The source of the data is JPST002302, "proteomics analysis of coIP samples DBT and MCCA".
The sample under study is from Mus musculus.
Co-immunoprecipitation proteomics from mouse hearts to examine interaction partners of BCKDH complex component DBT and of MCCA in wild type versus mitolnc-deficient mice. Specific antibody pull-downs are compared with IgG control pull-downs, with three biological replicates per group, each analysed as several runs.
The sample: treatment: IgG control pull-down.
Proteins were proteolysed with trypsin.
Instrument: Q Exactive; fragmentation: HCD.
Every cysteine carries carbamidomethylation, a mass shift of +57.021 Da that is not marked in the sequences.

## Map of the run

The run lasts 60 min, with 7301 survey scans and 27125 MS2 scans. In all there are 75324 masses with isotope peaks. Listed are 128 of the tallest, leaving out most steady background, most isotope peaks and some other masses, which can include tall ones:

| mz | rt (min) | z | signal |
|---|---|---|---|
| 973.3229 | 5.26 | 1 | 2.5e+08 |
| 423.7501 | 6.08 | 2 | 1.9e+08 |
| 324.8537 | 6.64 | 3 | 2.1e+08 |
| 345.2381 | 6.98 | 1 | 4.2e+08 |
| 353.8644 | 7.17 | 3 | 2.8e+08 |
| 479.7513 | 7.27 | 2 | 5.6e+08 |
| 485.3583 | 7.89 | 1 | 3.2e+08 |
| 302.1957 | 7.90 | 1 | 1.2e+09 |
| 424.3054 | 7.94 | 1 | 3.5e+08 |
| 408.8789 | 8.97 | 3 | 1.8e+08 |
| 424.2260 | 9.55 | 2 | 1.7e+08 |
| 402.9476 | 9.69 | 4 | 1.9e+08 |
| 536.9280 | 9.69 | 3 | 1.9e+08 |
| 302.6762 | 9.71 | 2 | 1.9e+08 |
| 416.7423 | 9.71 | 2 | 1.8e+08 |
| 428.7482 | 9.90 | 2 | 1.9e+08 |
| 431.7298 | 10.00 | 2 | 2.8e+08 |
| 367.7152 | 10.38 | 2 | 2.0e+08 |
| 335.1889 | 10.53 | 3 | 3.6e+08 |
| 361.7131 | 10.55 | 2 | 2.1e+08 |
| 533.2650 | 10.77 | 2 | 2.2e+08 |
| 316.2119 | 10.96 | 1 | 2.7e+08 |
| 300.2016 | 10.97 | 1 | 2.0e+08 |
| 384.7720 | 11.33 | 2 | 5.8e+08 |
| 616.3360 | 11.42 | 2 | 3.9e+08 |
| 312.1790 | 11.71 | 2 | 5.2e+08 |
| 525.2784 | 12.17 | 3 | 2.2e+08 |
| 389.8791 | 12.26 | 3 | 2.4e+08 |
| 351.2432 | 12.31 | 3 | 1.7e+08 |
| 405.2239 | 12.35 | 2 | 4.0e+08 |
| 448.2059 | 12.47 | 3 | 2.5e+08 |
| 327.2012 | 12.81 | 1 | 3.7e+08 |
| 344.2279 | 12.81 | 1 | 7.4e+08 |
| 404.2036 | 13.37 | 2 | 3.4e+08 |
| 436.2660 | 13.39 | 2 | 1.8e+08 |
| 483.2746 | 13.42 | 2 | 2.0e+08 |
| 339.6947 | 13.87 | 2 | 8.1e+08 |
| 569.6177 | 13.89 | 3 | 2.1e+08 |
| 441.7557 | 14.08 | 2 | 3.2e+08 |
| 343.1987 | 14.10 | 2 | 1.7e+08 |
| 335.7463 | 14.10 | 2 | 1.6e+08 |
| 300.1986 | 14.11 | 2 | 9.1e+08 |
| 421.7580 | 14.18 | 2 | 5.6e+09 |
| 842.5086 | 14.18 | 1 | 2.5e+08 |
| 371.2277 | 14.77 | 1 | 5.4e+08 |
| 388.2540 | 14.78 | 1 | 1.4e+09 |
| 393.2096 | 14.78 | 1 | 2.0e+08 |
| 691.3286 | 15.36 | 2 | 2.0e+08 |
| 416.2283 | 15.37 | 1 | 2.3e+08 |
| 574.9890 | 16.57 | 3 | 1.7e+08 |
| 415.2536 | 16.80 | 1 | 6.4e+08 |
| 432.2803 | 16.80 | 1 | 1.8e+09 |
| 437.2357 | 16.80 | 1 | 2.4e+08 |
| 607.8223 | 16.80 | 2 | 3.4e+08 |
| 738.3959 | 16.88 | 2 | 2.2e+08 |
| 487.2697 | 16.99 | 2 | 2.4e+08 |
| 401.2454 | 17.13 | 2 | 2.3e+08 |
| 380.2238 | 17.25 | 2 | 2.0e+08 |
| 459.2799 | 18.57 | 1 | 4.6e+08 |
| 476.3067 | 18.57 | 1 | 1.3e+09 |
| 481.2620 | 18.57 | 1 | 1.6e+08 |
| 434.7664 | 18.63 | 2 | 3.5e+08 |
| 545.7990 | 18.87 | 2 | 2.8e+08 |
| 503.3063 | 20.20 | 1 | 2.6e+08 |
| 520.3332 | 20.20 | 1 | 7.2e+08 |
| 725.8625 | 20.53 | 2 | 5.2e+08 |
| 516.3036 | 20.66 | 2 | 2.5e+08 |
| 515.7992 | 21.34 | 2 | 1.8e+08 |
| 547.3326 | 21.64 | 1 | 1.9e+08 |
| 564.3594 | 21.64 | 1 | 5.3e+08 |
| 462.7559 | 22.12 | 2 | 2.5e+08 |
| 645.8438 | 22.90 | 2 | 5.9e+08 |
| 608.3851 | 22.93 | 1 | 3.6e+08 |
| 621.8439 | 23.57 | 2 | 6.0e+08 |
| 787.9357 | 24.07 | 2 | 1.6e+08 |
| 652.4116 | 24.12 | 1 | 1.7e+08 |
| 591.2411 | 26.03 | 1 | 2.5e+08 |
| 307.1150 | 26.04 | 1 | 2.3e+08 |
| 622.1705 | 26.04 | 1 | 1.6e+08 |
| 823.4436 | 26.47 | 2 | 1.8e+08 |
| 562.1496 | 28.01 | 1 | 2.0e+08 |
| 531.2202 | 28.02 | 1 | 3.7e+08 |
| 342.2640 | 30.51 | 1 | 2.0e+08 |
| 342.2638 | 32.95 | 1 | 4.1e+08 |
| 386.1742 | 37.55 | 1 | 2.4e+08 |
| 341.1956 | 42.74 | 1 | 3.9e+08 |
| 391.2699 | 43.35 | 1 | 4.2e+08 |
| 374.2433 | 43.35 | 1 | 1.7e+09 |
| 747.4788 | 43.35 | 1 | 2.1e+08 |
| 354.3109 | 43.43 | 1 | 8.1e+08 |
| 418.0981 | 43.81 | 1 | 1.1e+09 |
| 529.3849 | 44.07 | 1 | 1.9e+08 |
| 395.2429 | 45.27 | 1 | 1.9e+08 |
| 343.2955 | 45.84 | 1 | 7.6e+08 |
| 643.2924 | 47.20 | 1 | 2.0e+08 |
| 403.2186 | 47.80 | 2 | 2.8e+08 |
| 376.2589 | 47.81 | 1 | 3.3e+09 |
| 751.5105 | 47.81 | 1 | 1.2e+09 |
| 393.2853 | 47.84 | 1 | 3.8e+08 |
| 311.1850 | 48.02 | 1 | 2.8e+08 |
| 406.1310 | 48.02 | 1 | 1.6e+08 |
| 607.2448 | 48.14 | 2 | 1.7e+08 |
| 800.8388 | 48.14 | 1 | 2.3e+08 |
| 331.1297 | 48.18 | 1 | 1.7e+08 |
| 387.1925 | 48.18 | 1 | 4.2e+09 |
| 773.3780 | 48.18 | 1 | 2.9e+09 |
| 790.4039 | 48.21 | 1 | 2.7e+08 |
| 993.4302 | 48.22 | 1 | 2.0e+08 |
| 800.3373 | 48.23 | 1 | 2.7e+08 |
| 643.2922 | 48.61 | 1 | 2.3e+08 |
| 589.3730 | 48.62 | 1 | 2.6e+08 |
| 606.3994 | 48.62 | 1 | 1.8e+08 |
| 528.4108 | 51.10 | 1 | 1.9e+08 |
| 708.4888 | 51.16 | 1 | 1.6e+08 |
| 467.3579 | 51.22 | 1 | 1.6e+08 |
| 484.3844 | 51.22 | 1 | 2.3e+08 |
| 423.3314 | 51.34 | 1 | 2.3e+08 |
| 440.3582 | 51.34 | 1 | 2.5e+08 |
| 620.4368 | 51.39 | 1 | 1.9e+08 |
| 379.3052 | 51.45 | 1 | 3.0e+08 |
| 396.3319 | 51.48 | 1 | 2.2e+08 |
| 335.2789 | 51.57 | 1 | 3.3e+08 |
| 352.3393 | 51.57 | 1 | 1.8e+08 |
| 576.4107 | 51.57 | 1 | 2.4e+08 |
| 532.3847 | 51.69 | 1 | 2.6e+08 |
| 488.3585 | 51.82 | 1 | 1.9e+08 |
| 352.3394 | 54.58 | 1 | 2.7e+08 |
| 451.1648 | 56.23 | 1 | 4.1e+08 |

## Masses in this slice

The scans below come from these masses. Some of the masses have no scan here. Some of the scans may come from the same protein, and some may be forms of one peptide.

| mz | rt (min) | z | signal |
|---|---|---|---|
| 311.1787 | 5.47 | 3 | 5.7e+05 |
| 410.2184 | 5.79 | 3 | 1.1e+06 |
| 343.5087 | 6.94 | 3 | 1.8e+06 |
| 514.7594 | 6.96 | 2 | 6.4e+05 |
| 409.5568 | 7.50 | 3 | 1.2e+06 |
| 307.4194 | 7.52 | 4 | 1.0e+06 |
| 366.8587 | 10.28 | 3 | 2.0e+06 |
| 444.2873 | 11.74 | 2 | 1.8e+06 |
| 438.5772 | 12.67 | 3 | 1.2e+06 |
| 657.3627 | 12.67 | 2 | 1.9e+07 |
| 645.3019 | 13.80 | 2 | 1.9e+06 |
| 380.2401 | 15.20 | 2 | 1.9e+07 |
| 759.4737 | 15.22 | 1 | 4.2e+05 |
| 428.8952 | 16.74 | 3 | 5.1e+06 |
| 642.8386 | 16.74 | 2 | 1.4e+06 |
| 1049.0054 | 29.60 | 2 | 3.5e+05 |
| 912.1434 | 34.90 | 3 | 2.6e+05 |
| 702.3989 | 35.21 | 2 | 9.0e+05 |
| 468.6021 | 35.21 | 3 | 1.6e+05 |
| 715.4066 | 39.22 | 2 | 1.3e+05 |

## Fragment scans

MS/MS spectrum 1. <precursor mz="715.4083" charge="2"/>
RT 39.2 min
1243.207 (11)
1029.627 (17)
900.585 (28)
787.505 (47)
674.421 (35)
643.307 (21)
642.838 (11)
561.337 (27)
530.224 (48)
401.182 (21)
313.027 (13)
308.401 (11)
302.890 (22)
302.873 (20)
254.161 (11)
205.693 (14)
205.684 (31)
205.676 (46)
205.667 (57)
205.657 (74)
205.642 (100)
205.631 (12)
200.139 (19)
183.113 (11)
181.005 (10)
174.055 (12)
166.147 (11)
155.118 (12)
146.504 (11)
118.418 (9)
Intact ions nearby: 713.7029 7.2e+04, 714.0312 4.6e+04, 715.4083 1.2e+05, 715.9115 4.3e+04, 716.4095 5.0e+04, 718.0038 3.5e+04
Identified fragments: b1 155.118 | b3 401.182 | b4 530.224 | b5 643.307 | y7 674.421 | y8 787.505 | y9 900.585 | y10 1029.627
Potential peptides:
  [Delta:H(2)C(2)]-KMDELLKAASLGK 35%
From: Coiled-coil domain containing 191 (Ccdc191, J3QQ27), if the peptide is right

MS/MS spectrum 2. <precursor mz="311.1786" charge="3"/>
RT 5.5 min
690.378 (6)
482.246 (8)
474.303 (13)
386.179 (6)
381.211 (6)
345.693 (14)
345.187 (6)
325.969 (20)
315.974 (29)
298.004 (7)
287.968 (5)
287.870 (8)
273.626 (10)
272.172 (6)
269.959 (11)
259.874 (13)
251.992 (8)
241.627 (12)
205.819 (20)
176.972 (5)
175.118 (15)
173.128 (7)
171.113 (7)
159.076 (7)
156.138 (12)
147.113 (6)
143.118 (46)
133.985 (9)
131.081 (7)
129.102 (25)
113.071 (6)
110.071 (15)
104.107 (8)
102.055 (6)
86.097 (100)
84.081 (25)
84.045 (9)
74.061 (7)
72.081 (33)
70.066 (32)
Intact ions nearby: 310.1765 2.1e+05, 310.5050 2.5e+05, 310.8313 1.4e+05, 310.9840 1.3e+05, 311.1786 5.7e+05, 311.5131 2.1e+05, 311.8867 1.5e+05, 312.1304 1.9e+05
Identified fragments: y1 2+ 74.061 | immonium E-H2O 84.045 | immonium K-NH3 84.081 | immonium L/I 86.097 | immonium E 102.055 | y1-H2O 129.102 | a2 143.118 | y1 147.113 | b2 171.113 | y6 2+ 345.693 | y7 2+ 381.211 | y4 474.303 | y6 690.378
Potential peptides:
  GLASEAQKK 98%
From: Muscular LMNA-interacting protein (Mlip, Q5FW52)

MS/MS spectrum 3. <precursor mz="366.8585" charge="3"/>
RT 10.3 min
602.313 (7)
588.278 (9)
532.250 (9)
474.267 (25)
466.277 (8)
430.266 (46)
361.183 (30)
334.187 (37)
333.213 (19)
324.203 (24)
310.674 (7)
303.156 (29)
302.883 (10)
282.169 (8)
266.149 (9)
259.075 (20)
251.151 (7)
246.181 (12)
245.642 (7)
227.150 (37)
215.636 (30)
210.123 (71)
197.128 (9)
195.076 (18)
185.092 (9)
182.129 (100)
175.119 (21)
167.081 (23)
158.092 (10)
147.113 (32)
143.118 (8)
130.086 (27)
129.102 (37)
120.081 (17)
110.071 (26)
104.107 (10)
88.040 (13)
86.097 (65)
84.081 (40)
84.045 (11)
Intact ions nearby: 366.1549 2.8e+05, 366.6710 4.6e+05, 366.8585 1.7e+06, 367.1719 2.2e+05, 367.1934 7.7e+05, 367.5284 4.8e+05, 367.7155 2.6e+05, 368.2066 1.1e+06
Identified fragments: immonium K-NH3 84.081 | immonium L/I 86.097 | immonium D 88.040 | immonium H 110.071 | y1-H2O 129.102 | y1-NH3 130.086 | y1 147.113 | b2-CH4SO 197.128 | y4 2+ 215.636 | y2 246.181 | y3 333.213 | b3-CH4SO 334.187 | parent-NH3 3+ 361.183 | y4 430.266 | y6 602.313
Potential peptides:
  M[Oxidation]LHVGDPSVK 99%
From: Plakophilin-2 (Pkp2, Q9CQ73)

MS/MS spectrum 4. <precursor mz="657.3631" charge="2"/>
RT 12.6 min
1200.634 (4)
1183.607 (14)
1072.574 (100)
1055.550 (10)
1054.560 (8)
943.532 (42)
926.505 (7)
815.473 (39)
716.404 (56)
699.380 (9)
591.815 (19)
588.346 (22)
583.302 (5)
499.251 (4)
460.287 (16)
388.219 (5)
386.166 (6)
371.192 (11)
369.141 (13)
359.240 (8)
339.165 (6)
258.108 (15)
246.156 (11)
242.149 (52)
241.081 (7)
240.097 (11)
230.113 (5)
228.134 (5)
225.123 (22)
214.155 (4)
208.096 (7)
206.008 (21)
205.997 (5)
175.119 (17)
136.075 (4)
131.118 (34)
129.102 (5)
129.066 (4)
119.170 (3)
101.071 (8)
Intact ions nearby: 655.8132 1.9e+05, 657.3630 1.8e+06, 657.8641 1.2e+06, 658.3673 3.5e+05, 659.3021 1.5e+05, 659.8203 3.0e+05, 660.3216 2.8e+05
Identified fragments: immonium Q 101.071 | y1 175.119 | a2 214.155 | b2-NH3 225.123 | int QV 228.134 | int QT 230.113 | int QE-H2O 240.097 | b2 242.149 | y2 246.156 | int QE 258.108 | y3 359.240 | b3 371.192 | int QEQ 386.166 | y4 460.287 | b4 499.251 | y5 588.346 | y10-H2O 2+ 591.815 | y6-NH3 699.380 | y6 716.404 | y7 815.473 | y8-NH3 926.505 | y8 943.532 | y9-H2O 1054.560 | y9-NH3 1055.550 | y9 1072.574 | y10-NH3 1183.607 | y10 1200.634
Potential peptides:
  IQEQVQQTLAR 99%
From: Plakophilin-2 (Pkp2, Q9CQ73)

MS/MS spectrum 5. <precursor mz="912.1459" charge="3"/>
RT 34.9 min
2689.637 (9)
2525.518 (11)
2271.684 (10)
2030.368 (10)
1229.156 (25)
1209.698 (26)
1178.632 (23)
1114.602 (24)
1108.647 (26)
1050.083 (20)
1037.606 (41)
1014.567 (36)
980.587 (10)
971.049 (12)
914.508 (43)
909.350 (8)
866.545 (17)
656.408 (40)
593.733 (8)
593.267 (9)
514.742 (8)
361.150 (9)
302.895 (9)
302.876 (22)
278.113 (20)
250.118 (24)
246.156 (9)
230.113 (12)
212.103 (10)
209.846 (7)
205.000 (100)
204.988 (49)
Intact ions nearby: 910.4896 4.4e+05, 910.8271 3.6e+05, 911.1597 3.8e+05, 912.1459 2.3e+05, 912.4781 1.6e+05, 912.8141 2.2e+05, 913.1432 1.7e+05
Identified fragments: none
Potential peptides: no peptide assigned

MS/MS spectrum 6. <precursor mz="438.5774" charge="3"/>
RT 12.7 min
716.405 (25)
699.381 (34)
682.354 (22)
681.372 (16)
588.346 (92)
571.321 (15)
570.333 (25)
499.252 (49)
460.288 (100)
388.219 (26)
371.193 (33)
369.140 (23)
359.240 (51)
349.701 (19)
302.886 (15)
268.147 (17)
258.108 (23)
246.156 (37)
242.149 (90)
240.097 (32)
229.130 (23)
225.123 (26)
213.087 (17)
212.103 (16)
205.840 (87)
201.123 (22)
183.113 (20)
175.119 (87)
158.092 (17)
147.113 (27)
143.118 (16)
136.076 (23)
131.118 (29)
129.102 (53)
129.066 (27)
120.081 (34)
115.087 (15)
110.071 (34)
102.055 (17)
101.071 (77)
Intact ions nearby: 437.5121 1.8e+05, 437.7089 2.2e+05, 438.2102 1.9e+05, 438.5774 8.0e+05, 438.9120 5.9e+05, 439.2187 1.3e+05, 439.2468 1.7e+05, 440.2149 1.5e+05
Same neutral mass as scan 4, at another charge and at about the same time. Shared peaks include scan 4's b3, b4, y1, y2, y3, y4, y5 and y6.
Identified fragments: immonium Q 101.071 | immonium E 102.055 | y1-NH3 158.092 | y1 175.119 | b2-NH3 225.123 | y2-NH3 229.130 | int QE-H2O 240.097 | b2 242.149 | y2 246.156 | int QE 258.108 | y6-H2O 2+ 349.701 | y3 359.240 | b3 371.193 | y4 460.288 | b4 499.252 | y5-H2O 570.333 | y5-NH3 571.321 | y5 588.346 | y6-NH3 699.381 | y6 716.405
Potential peptides:
  IQEQVQQTLAR 99%
From: Plakophilin-2 (Pkp2, Q9CQ73)

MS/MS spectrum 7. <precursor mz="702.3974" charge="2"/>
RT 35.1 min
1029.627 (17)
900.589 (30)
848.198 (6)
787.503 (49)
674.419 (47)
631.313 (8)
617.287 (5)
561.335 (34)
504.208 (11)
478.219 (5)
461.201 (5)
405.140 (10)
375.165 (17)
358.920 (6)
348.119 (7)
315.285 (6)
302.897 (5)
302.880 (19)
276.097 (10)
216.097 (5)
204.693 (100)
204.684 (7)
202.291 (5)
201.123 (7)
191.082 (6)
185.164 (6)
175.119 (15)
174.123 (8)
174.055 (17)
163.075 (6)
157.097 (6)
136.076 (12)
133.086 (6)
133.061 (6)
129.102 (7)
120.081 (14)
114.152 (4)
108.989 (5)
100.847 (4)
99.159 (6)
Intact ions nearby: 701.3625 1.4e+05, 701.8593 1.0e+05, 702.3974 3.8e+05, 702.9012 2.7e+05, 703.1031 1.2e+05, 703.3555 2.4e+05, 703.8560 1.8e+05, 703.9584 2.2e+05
Identified fragments: y1-H2O 129.102 | b3 375.165 | b4 504.208 | b5 617.287 | y7 674.419 | y8 787.503 | y9 900.589 | y10 1029.627
Potential peptides:
  KMDELLKAASLGK 90%
From: Coiled-coil domain containing 191 (Ccdc191, J3QQ27)

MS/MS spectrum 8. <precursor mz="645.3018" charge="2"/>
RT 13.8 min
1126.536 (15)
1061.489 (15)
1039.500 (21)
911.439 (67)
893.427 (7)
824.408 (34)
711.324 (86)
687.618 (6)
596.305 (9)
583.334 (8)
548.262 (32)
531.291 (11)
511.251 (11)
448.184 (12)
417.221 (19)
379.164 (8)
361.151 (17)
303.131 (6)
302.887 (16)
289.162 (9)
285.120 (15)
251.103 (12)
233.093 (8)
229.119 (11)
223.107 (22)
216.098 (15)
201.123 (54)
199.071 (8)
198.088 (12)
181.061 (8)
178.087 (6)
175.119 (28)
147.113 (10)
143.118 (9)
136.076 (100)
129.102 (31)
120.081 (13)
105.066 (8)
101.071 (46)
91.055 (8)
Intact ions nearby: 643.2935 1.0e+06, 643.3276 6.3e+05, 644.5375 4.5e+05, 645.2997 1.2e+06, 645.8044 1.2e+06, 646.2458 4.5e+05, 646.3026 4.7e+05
Identified fragments: immonium Q 101.071 | immonium Y 136.076 | y1 175.119 | int SQ-H2O 198.088 | int SI 201.123 | int SQ 216.098 | a2 223.107 | b2-H2O 233.093 | b2 251.103 | int SQS-H2O 285.120 | y2 289.162 | int SQS 303.131 | b3-H2O 361.151 | b3 379.164 | y3 417.221 | b4-H2O 448.184 | y8-H2O 2+ 511.251 | y4 548.262 | y5 711.324 | y6 824.408 | y7-H2O 893.427 | y7 911.439 | y8 1039.500 | y9 1126.536
Potential peptides:
  YSQSIYMQNR 99%
From: Plakophilin-2 (Pkp2, Q9CQ73)

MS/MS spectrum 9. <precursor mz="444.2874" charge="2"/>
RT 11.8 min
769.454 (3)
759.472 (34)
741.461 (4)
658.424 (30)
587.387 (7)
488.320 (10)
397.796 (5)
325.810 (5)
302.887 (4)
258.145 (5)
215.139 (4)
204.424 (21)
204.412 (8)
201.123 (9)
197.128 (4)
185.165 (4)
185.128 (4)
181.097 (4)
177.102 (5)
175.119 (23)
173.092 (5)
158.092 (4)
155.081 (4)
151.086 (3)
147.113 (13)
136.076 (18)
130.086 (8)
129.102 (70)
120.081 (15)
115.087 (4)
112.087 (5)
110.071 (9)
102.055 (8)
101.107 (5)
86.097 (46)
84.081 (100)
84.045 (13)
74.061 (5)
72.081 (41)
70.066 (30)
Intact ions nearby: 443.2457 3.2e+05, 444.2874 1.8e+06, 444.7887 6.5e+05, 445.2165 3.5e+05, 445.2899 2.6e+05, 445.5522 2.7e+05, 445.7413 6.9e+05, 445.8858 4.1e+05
Identified fragments: immonium V 72.081 | immonium T 74.061 | immonium K-NH3 84.081 | immonium L/I 86.097 | a1 101.107 | immonium R-NH3 112.087 | y1-NH3 158.092 | y1 175.119 | int AVS 258.145 | y4 488.320 | y5 587.387 | y6 658.424 | y7-H2O 741.461 | y7 759.472
Potential peptides:
  KTAVSLLR 99%
From: Plakophilin-2 (Pkp2, Q9CQ73)

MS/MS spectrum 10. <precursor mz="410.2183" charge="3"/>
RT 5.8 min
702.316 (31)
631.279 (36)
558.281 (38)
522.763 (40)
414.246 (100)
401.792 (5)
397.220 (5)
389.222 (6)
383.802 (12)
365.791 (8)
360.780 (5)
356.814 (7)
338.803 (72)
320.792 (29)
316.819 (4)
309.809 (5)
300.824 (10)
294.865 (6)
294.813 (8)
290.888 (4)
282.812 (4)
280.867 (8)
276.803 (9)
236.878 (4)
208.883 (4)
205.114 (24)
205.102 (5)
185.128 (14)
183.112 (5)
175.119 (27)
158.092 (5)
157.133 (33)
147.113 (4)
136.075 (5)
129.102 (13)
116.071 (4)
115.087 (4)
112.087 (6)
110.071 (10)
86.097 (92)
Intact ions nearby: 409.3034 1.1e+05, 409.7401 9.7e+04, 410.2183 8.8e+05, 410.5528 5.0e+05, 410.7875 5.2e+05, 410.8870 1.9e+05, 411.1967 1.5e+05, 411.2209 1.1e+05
Identified fragments: immonium L/I 86.097 | immonium R-NH3 112.087 | a2 157.133 | y1-NH3 158.092 | y1 175.119 | b2 185.128 | y4-NH3 397.220 | y4 414.246 | y11 2+ 522.763 | y12 2+ 558.281
Potential peptides:
  LAGSSGR[Methyl]GDPAAR 25%
  LAGSSGRGD[Methyl]PAAR 10%
The site of the modification is ambiguous.
From: Plakophilin-2 (Pkp2, Q9CQ73), if the peptide is right

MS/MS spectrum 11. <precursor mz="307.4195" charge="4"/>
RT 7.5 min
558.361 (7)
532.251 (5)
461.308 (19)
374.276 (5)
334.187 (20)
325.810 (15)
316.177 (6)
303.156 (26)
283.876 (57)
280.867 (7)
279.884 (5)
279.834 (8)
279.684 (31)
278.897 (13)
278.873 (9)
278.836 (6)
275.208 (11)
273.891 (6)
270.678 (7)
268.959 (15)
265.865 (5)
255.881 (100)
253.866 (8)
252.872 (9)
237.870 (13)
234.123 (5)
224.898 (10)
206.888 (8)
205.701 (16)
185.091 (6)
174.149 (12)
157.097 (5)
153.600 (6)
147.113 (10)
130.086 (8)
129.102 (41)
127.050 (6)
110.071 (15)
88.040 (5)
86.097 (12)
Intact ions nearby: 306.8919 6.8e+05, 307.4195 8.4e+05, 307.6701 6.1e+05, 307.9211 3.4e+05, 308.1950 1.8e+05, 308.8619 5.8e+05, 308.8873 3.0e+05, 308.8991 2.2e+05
Relative to scan 3, this peptide measures about 128.10 Da heavier. Shared peaks include that scan's y1. Moved by the same mass, divided by the ion's charge: that scan's y2 to 374.276 (y3 here), y3 to 461.308 (y4 here), y4 to 558.361 (y5 here), y4 2+ to 279.684 (y5 2+ here).
Identified fragments: immonium L/I 86.097 | immonium D 88.040 | immonium H 110.071 | y1-H2O 129.102 | y1-NH3 130.086 | y1 147.113 | y5-H2O 2+ 270.678 | y2 275.208 | y5 2+ 279.684 | b3-CH4SO 334.187 | y3 374.276 | y4 461.308 | y5 558.361
Potential peptides:
  M[Oxidation]LHVGDPSVKK 99%
From: Plakophilin-2 (Pkp2, Q9CQ73)

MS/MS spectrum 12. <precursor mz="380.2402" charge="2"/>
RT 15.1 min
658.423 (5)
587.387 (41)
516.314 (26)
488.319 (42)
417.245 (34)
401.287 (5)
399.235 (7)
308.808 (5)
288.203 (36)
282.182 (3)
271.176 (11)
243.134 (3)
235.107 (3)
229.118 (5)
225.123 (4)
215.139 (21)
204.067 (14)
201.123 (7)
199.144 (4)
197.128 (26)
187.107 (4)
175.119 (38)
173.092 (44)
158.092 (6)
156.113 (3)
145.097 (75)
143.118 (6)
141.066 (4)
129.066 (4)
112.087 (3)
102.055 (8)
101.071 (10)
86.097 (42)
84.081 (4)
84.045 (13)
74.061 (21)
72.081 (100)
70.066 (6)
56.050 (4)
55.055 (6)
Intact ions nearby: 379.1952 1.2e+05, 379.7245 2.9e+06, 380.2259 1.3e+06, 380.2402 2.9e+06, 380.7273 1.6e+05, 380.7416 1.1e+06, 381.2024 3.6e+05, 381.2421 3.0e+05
Against scan 9, this peptide measures about 128.09 Da lighter. The peaks in common include that scan's y1, y4, y5 and y6.
Identified fragments: immonium V 72.081 | a1 74.061 | immonium L/I 86.097 | immonium R-NH3 112.087 | a2 145.097 | y1-NH3 158.092 | b2 173.092 | y1 175.119 | int VS 187.107 | int SL 201.123 | y2-NH3 271.176 | y2 288.203 | y3 401.287 | y4 488.319 | y5 587.387 | y6 658.423
Potential peptides:
  TAVSLLR 99%
From: Plakophilin-2 (Pkp2, Q9CQ73)

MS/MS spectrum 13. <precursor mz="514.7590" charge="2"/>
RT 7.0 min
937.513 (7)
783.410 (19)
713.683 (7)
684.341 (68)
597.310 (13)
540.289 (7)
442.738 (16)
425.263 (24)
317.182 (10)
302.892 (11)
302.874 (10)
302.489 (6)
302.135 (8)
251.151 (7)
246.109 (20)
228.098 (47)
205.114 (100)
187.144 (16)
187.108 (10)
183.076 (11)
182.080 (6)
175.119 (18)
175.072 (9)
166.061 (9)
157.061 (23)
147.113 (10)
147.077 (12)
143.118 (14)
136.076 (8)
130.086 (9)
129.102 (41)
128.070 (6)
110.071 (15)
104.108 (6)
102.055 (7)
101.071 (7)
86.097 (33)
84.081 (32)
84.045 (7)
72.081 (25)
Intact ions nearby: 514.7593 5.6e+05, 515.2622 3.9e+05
Identified fragments: immonium V 72.081 | immonium L/I 86.097 | immonium H 110.071 | a2 147.077 | b2-H2O 157.061 | b2 175.072 | y1 175.119 | int VS 187.108 | b3-H2O 228.098 | b3 246.109 | int LH 251.151 | y3 425.263 | y4 540.289 | y5 597.310 | y6 684.341 | y7 783.410
Potential peptides:
  SSAVSGN[Deamidated]LHR 99%
From: Plakophilin-2 (Pkp2, Q9CQ73)

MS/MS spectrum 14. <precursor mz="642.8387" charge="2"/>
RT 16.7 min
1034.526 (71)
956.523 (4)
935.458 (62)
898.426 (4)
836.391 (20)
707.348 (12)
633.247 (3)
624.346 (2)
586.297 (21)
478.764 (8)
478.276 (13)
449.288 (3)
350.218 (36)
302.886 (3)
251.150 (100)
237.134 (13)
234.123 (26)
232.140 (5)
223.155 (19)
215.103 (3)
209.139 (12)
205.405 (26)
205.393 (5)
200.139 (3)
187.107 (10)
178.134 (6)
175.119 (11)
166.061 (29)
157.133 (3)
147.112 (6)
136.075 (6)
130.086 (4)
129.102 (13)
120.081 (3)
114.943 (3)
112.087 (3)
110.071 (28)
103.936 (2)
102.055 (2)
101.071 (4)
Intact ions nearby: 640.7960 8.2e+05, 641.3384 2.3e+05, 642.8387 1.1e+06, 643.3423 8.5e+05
Identified fragments: immonium E 102.055 | immonium H 110.071 | immonium R-NH3 112.087 | immonium F 120.081 | y1 175.119 | int HV-CO 209.139 | a2 223.155 | y2 232.140 | int HV 237.134 | b2 251.150 | b3 350.218 | b4 449.288 | y4 478.276 | y10 2+ 586.297 | y6 707.348 | y7 836.391 | y8 935.458 | y9 1034.526
Potential peptides:
  LHVVENDFVGR 99%
From: Plakophilin-2 (Pkp2, Q9CQ73)

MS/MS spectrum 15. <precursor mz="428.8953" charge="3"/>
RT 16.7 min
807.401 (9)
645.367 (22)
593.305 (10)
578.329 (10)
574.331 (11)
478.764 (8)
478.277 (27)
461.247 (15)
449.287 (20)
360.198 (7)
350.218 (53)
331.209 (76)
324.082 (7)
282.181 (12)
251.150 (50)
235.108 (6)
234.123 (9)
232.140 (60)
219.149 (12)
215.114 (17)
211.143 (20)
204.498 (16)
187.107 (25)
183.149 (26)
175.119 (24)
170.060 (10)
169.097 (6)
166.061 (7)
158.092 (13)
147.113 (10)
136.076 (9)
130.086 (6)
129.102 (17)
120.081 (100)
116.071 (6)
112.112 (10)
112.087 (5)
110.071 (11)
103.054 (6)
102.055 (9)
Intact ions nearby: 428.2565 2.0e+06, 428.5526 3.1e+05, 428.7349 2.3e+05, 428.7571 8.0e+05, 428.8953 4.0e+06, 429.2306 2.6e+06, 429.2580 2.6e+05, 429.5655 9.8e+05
The same neutral mass as scan 14, in a different charge state and at about the same time. Shared peaks include that scan's b2, b3, b4, y1, y2 and y4.
Identified fragments: immonium E 102.055 | immonium H 110.071 | immonium R-NH3 112.087 | immonium F 120.081 | y1-NH3 158.092 | y1 175.119 | y2-NH3 215.114 | y2 232.140 | b2 251.150 | y3 331.209 | b3 350.218 | b4 449.287 | y4-NH3 461.247 | y4 478.277 | b5 578.329 | y5 593.305 | b7 807.401
Potential peptides:
  LHVVENDFVGR 99%
From: Plakophilin-2 (Pkp2, Q9CQ73)

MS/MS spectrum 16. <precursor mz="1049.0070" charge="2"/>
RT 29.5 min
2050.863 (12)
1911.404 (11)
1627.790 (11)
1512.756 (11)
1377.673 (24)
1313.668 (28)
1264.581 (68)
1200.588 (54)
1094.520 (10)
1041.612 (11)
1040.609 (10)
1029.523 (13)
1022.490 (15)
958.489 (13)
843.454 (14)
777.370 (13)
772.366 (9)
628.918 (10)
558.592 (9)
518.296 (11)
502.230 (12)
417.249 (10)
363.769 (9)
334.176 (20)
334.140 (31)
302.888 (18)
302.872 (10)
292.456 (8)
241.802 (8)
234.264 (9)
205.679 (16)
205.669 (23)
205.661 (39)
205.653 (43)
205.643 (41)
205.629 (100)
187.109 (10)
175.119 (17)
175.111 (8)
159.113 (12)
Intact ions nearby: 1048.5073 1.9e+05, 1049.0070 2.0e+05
Identified fragments: a2 159.113 | y1 175.119 | b2 187.109 | int FAD 334.140 | b3 334.176 | y3 417.249 | b5-H2O 502.230 | y4 518.296 | y8-CH4SO 958.489 | y8 1022.490 | y9-CH4SO 1029.523 | y11-CH4SO 1200.588 | y11 1264.581 | y12-CH4SO 1313.668 | y12 1377.673 | y15-CH4SO 1627.790
Potential peptides:
  SVFADAQLGNADIEM[Oxidation]TLER with an M+1 precursor 90%
From: Plakophilin-2 (Pkp2, Q9CQ73)

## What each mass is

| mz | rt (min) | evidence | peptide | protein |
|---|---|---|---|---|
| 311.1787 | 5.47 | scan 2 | GLASEAQKK | Mlip |
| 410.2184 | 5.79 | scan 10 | LAGSSGR[Methyl]GDPAAR (only a guess) | Pkp2, if the peptide is right |
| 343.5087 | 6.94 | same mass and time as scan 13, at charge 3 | SSAVSGN[Deamidated]LHR | Pkp2 |
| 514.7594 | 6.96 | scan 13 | SSAVSGN[Deamidated]LHR | Pkp2 |
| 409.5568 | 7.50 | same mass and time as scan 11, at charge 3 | M[Oxidation]LHVGDPSVKK | Pkp2 |
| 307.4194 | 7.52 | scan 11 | M[Oxidation]LHVGDPSVKK | Pkp2 |
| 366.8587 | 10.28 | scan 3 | M[Oxidation]LHVGDPSVK | Pkp2 |
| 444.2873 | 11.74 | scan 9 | KTAVSLLR | Pkp2 |
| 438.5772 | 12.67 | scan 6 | IQEQVQQTLAR | Pkp2 |
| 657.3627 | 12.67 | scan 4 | IQEQVQQTLAR | Pkp2 |
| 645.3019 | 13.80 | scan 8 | YSQSIYMQNR | Pkp2 |
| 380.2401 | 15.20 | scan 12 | TAVSLLR | Pkp2 |
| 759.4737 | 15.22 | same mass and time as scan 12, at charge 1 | TAVSLLR | Pkp2 |
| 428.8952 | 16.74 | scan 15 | LHVVENDFVGR | Pkp2 |
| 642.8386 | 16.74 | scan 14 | LHVVENDFVGR | Pkp2 |
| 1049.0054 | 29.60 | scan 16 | SVFADAQLGNADIEM[Oxidation]TLER with an M+1 precursor | Pkp2 |
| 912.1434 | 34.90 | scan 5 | not assigned | - |
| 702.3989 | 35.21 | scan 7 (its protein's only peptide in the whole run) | KMDELLKAASLGK | Ccdc191 (rests on one peptide) |
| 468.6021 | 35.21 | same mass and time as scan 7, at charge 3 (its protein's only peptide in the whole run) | KMDELLKAASLGK | Ccdc191 (rests on one peptide) |
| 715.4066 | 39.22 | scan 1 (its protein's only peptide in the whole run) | [Delta:H(2)C(2)]-KMDELLKAASLGK (only a guess) | Ccdc191, if the peptide is right (rests on one peptide) |

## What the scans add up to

- Scans 3, 4, 6, 8, 9, 11, 12, 13, 14, 15 and 16: 9 peptides of Plakophilin-2 (Pkp2, Q9CQ73). These scans cover residues 56-66, 70-79, 90-100, 295-313, 540-549 and 651-668 of its 795 residues. Scan 10 may belong here too.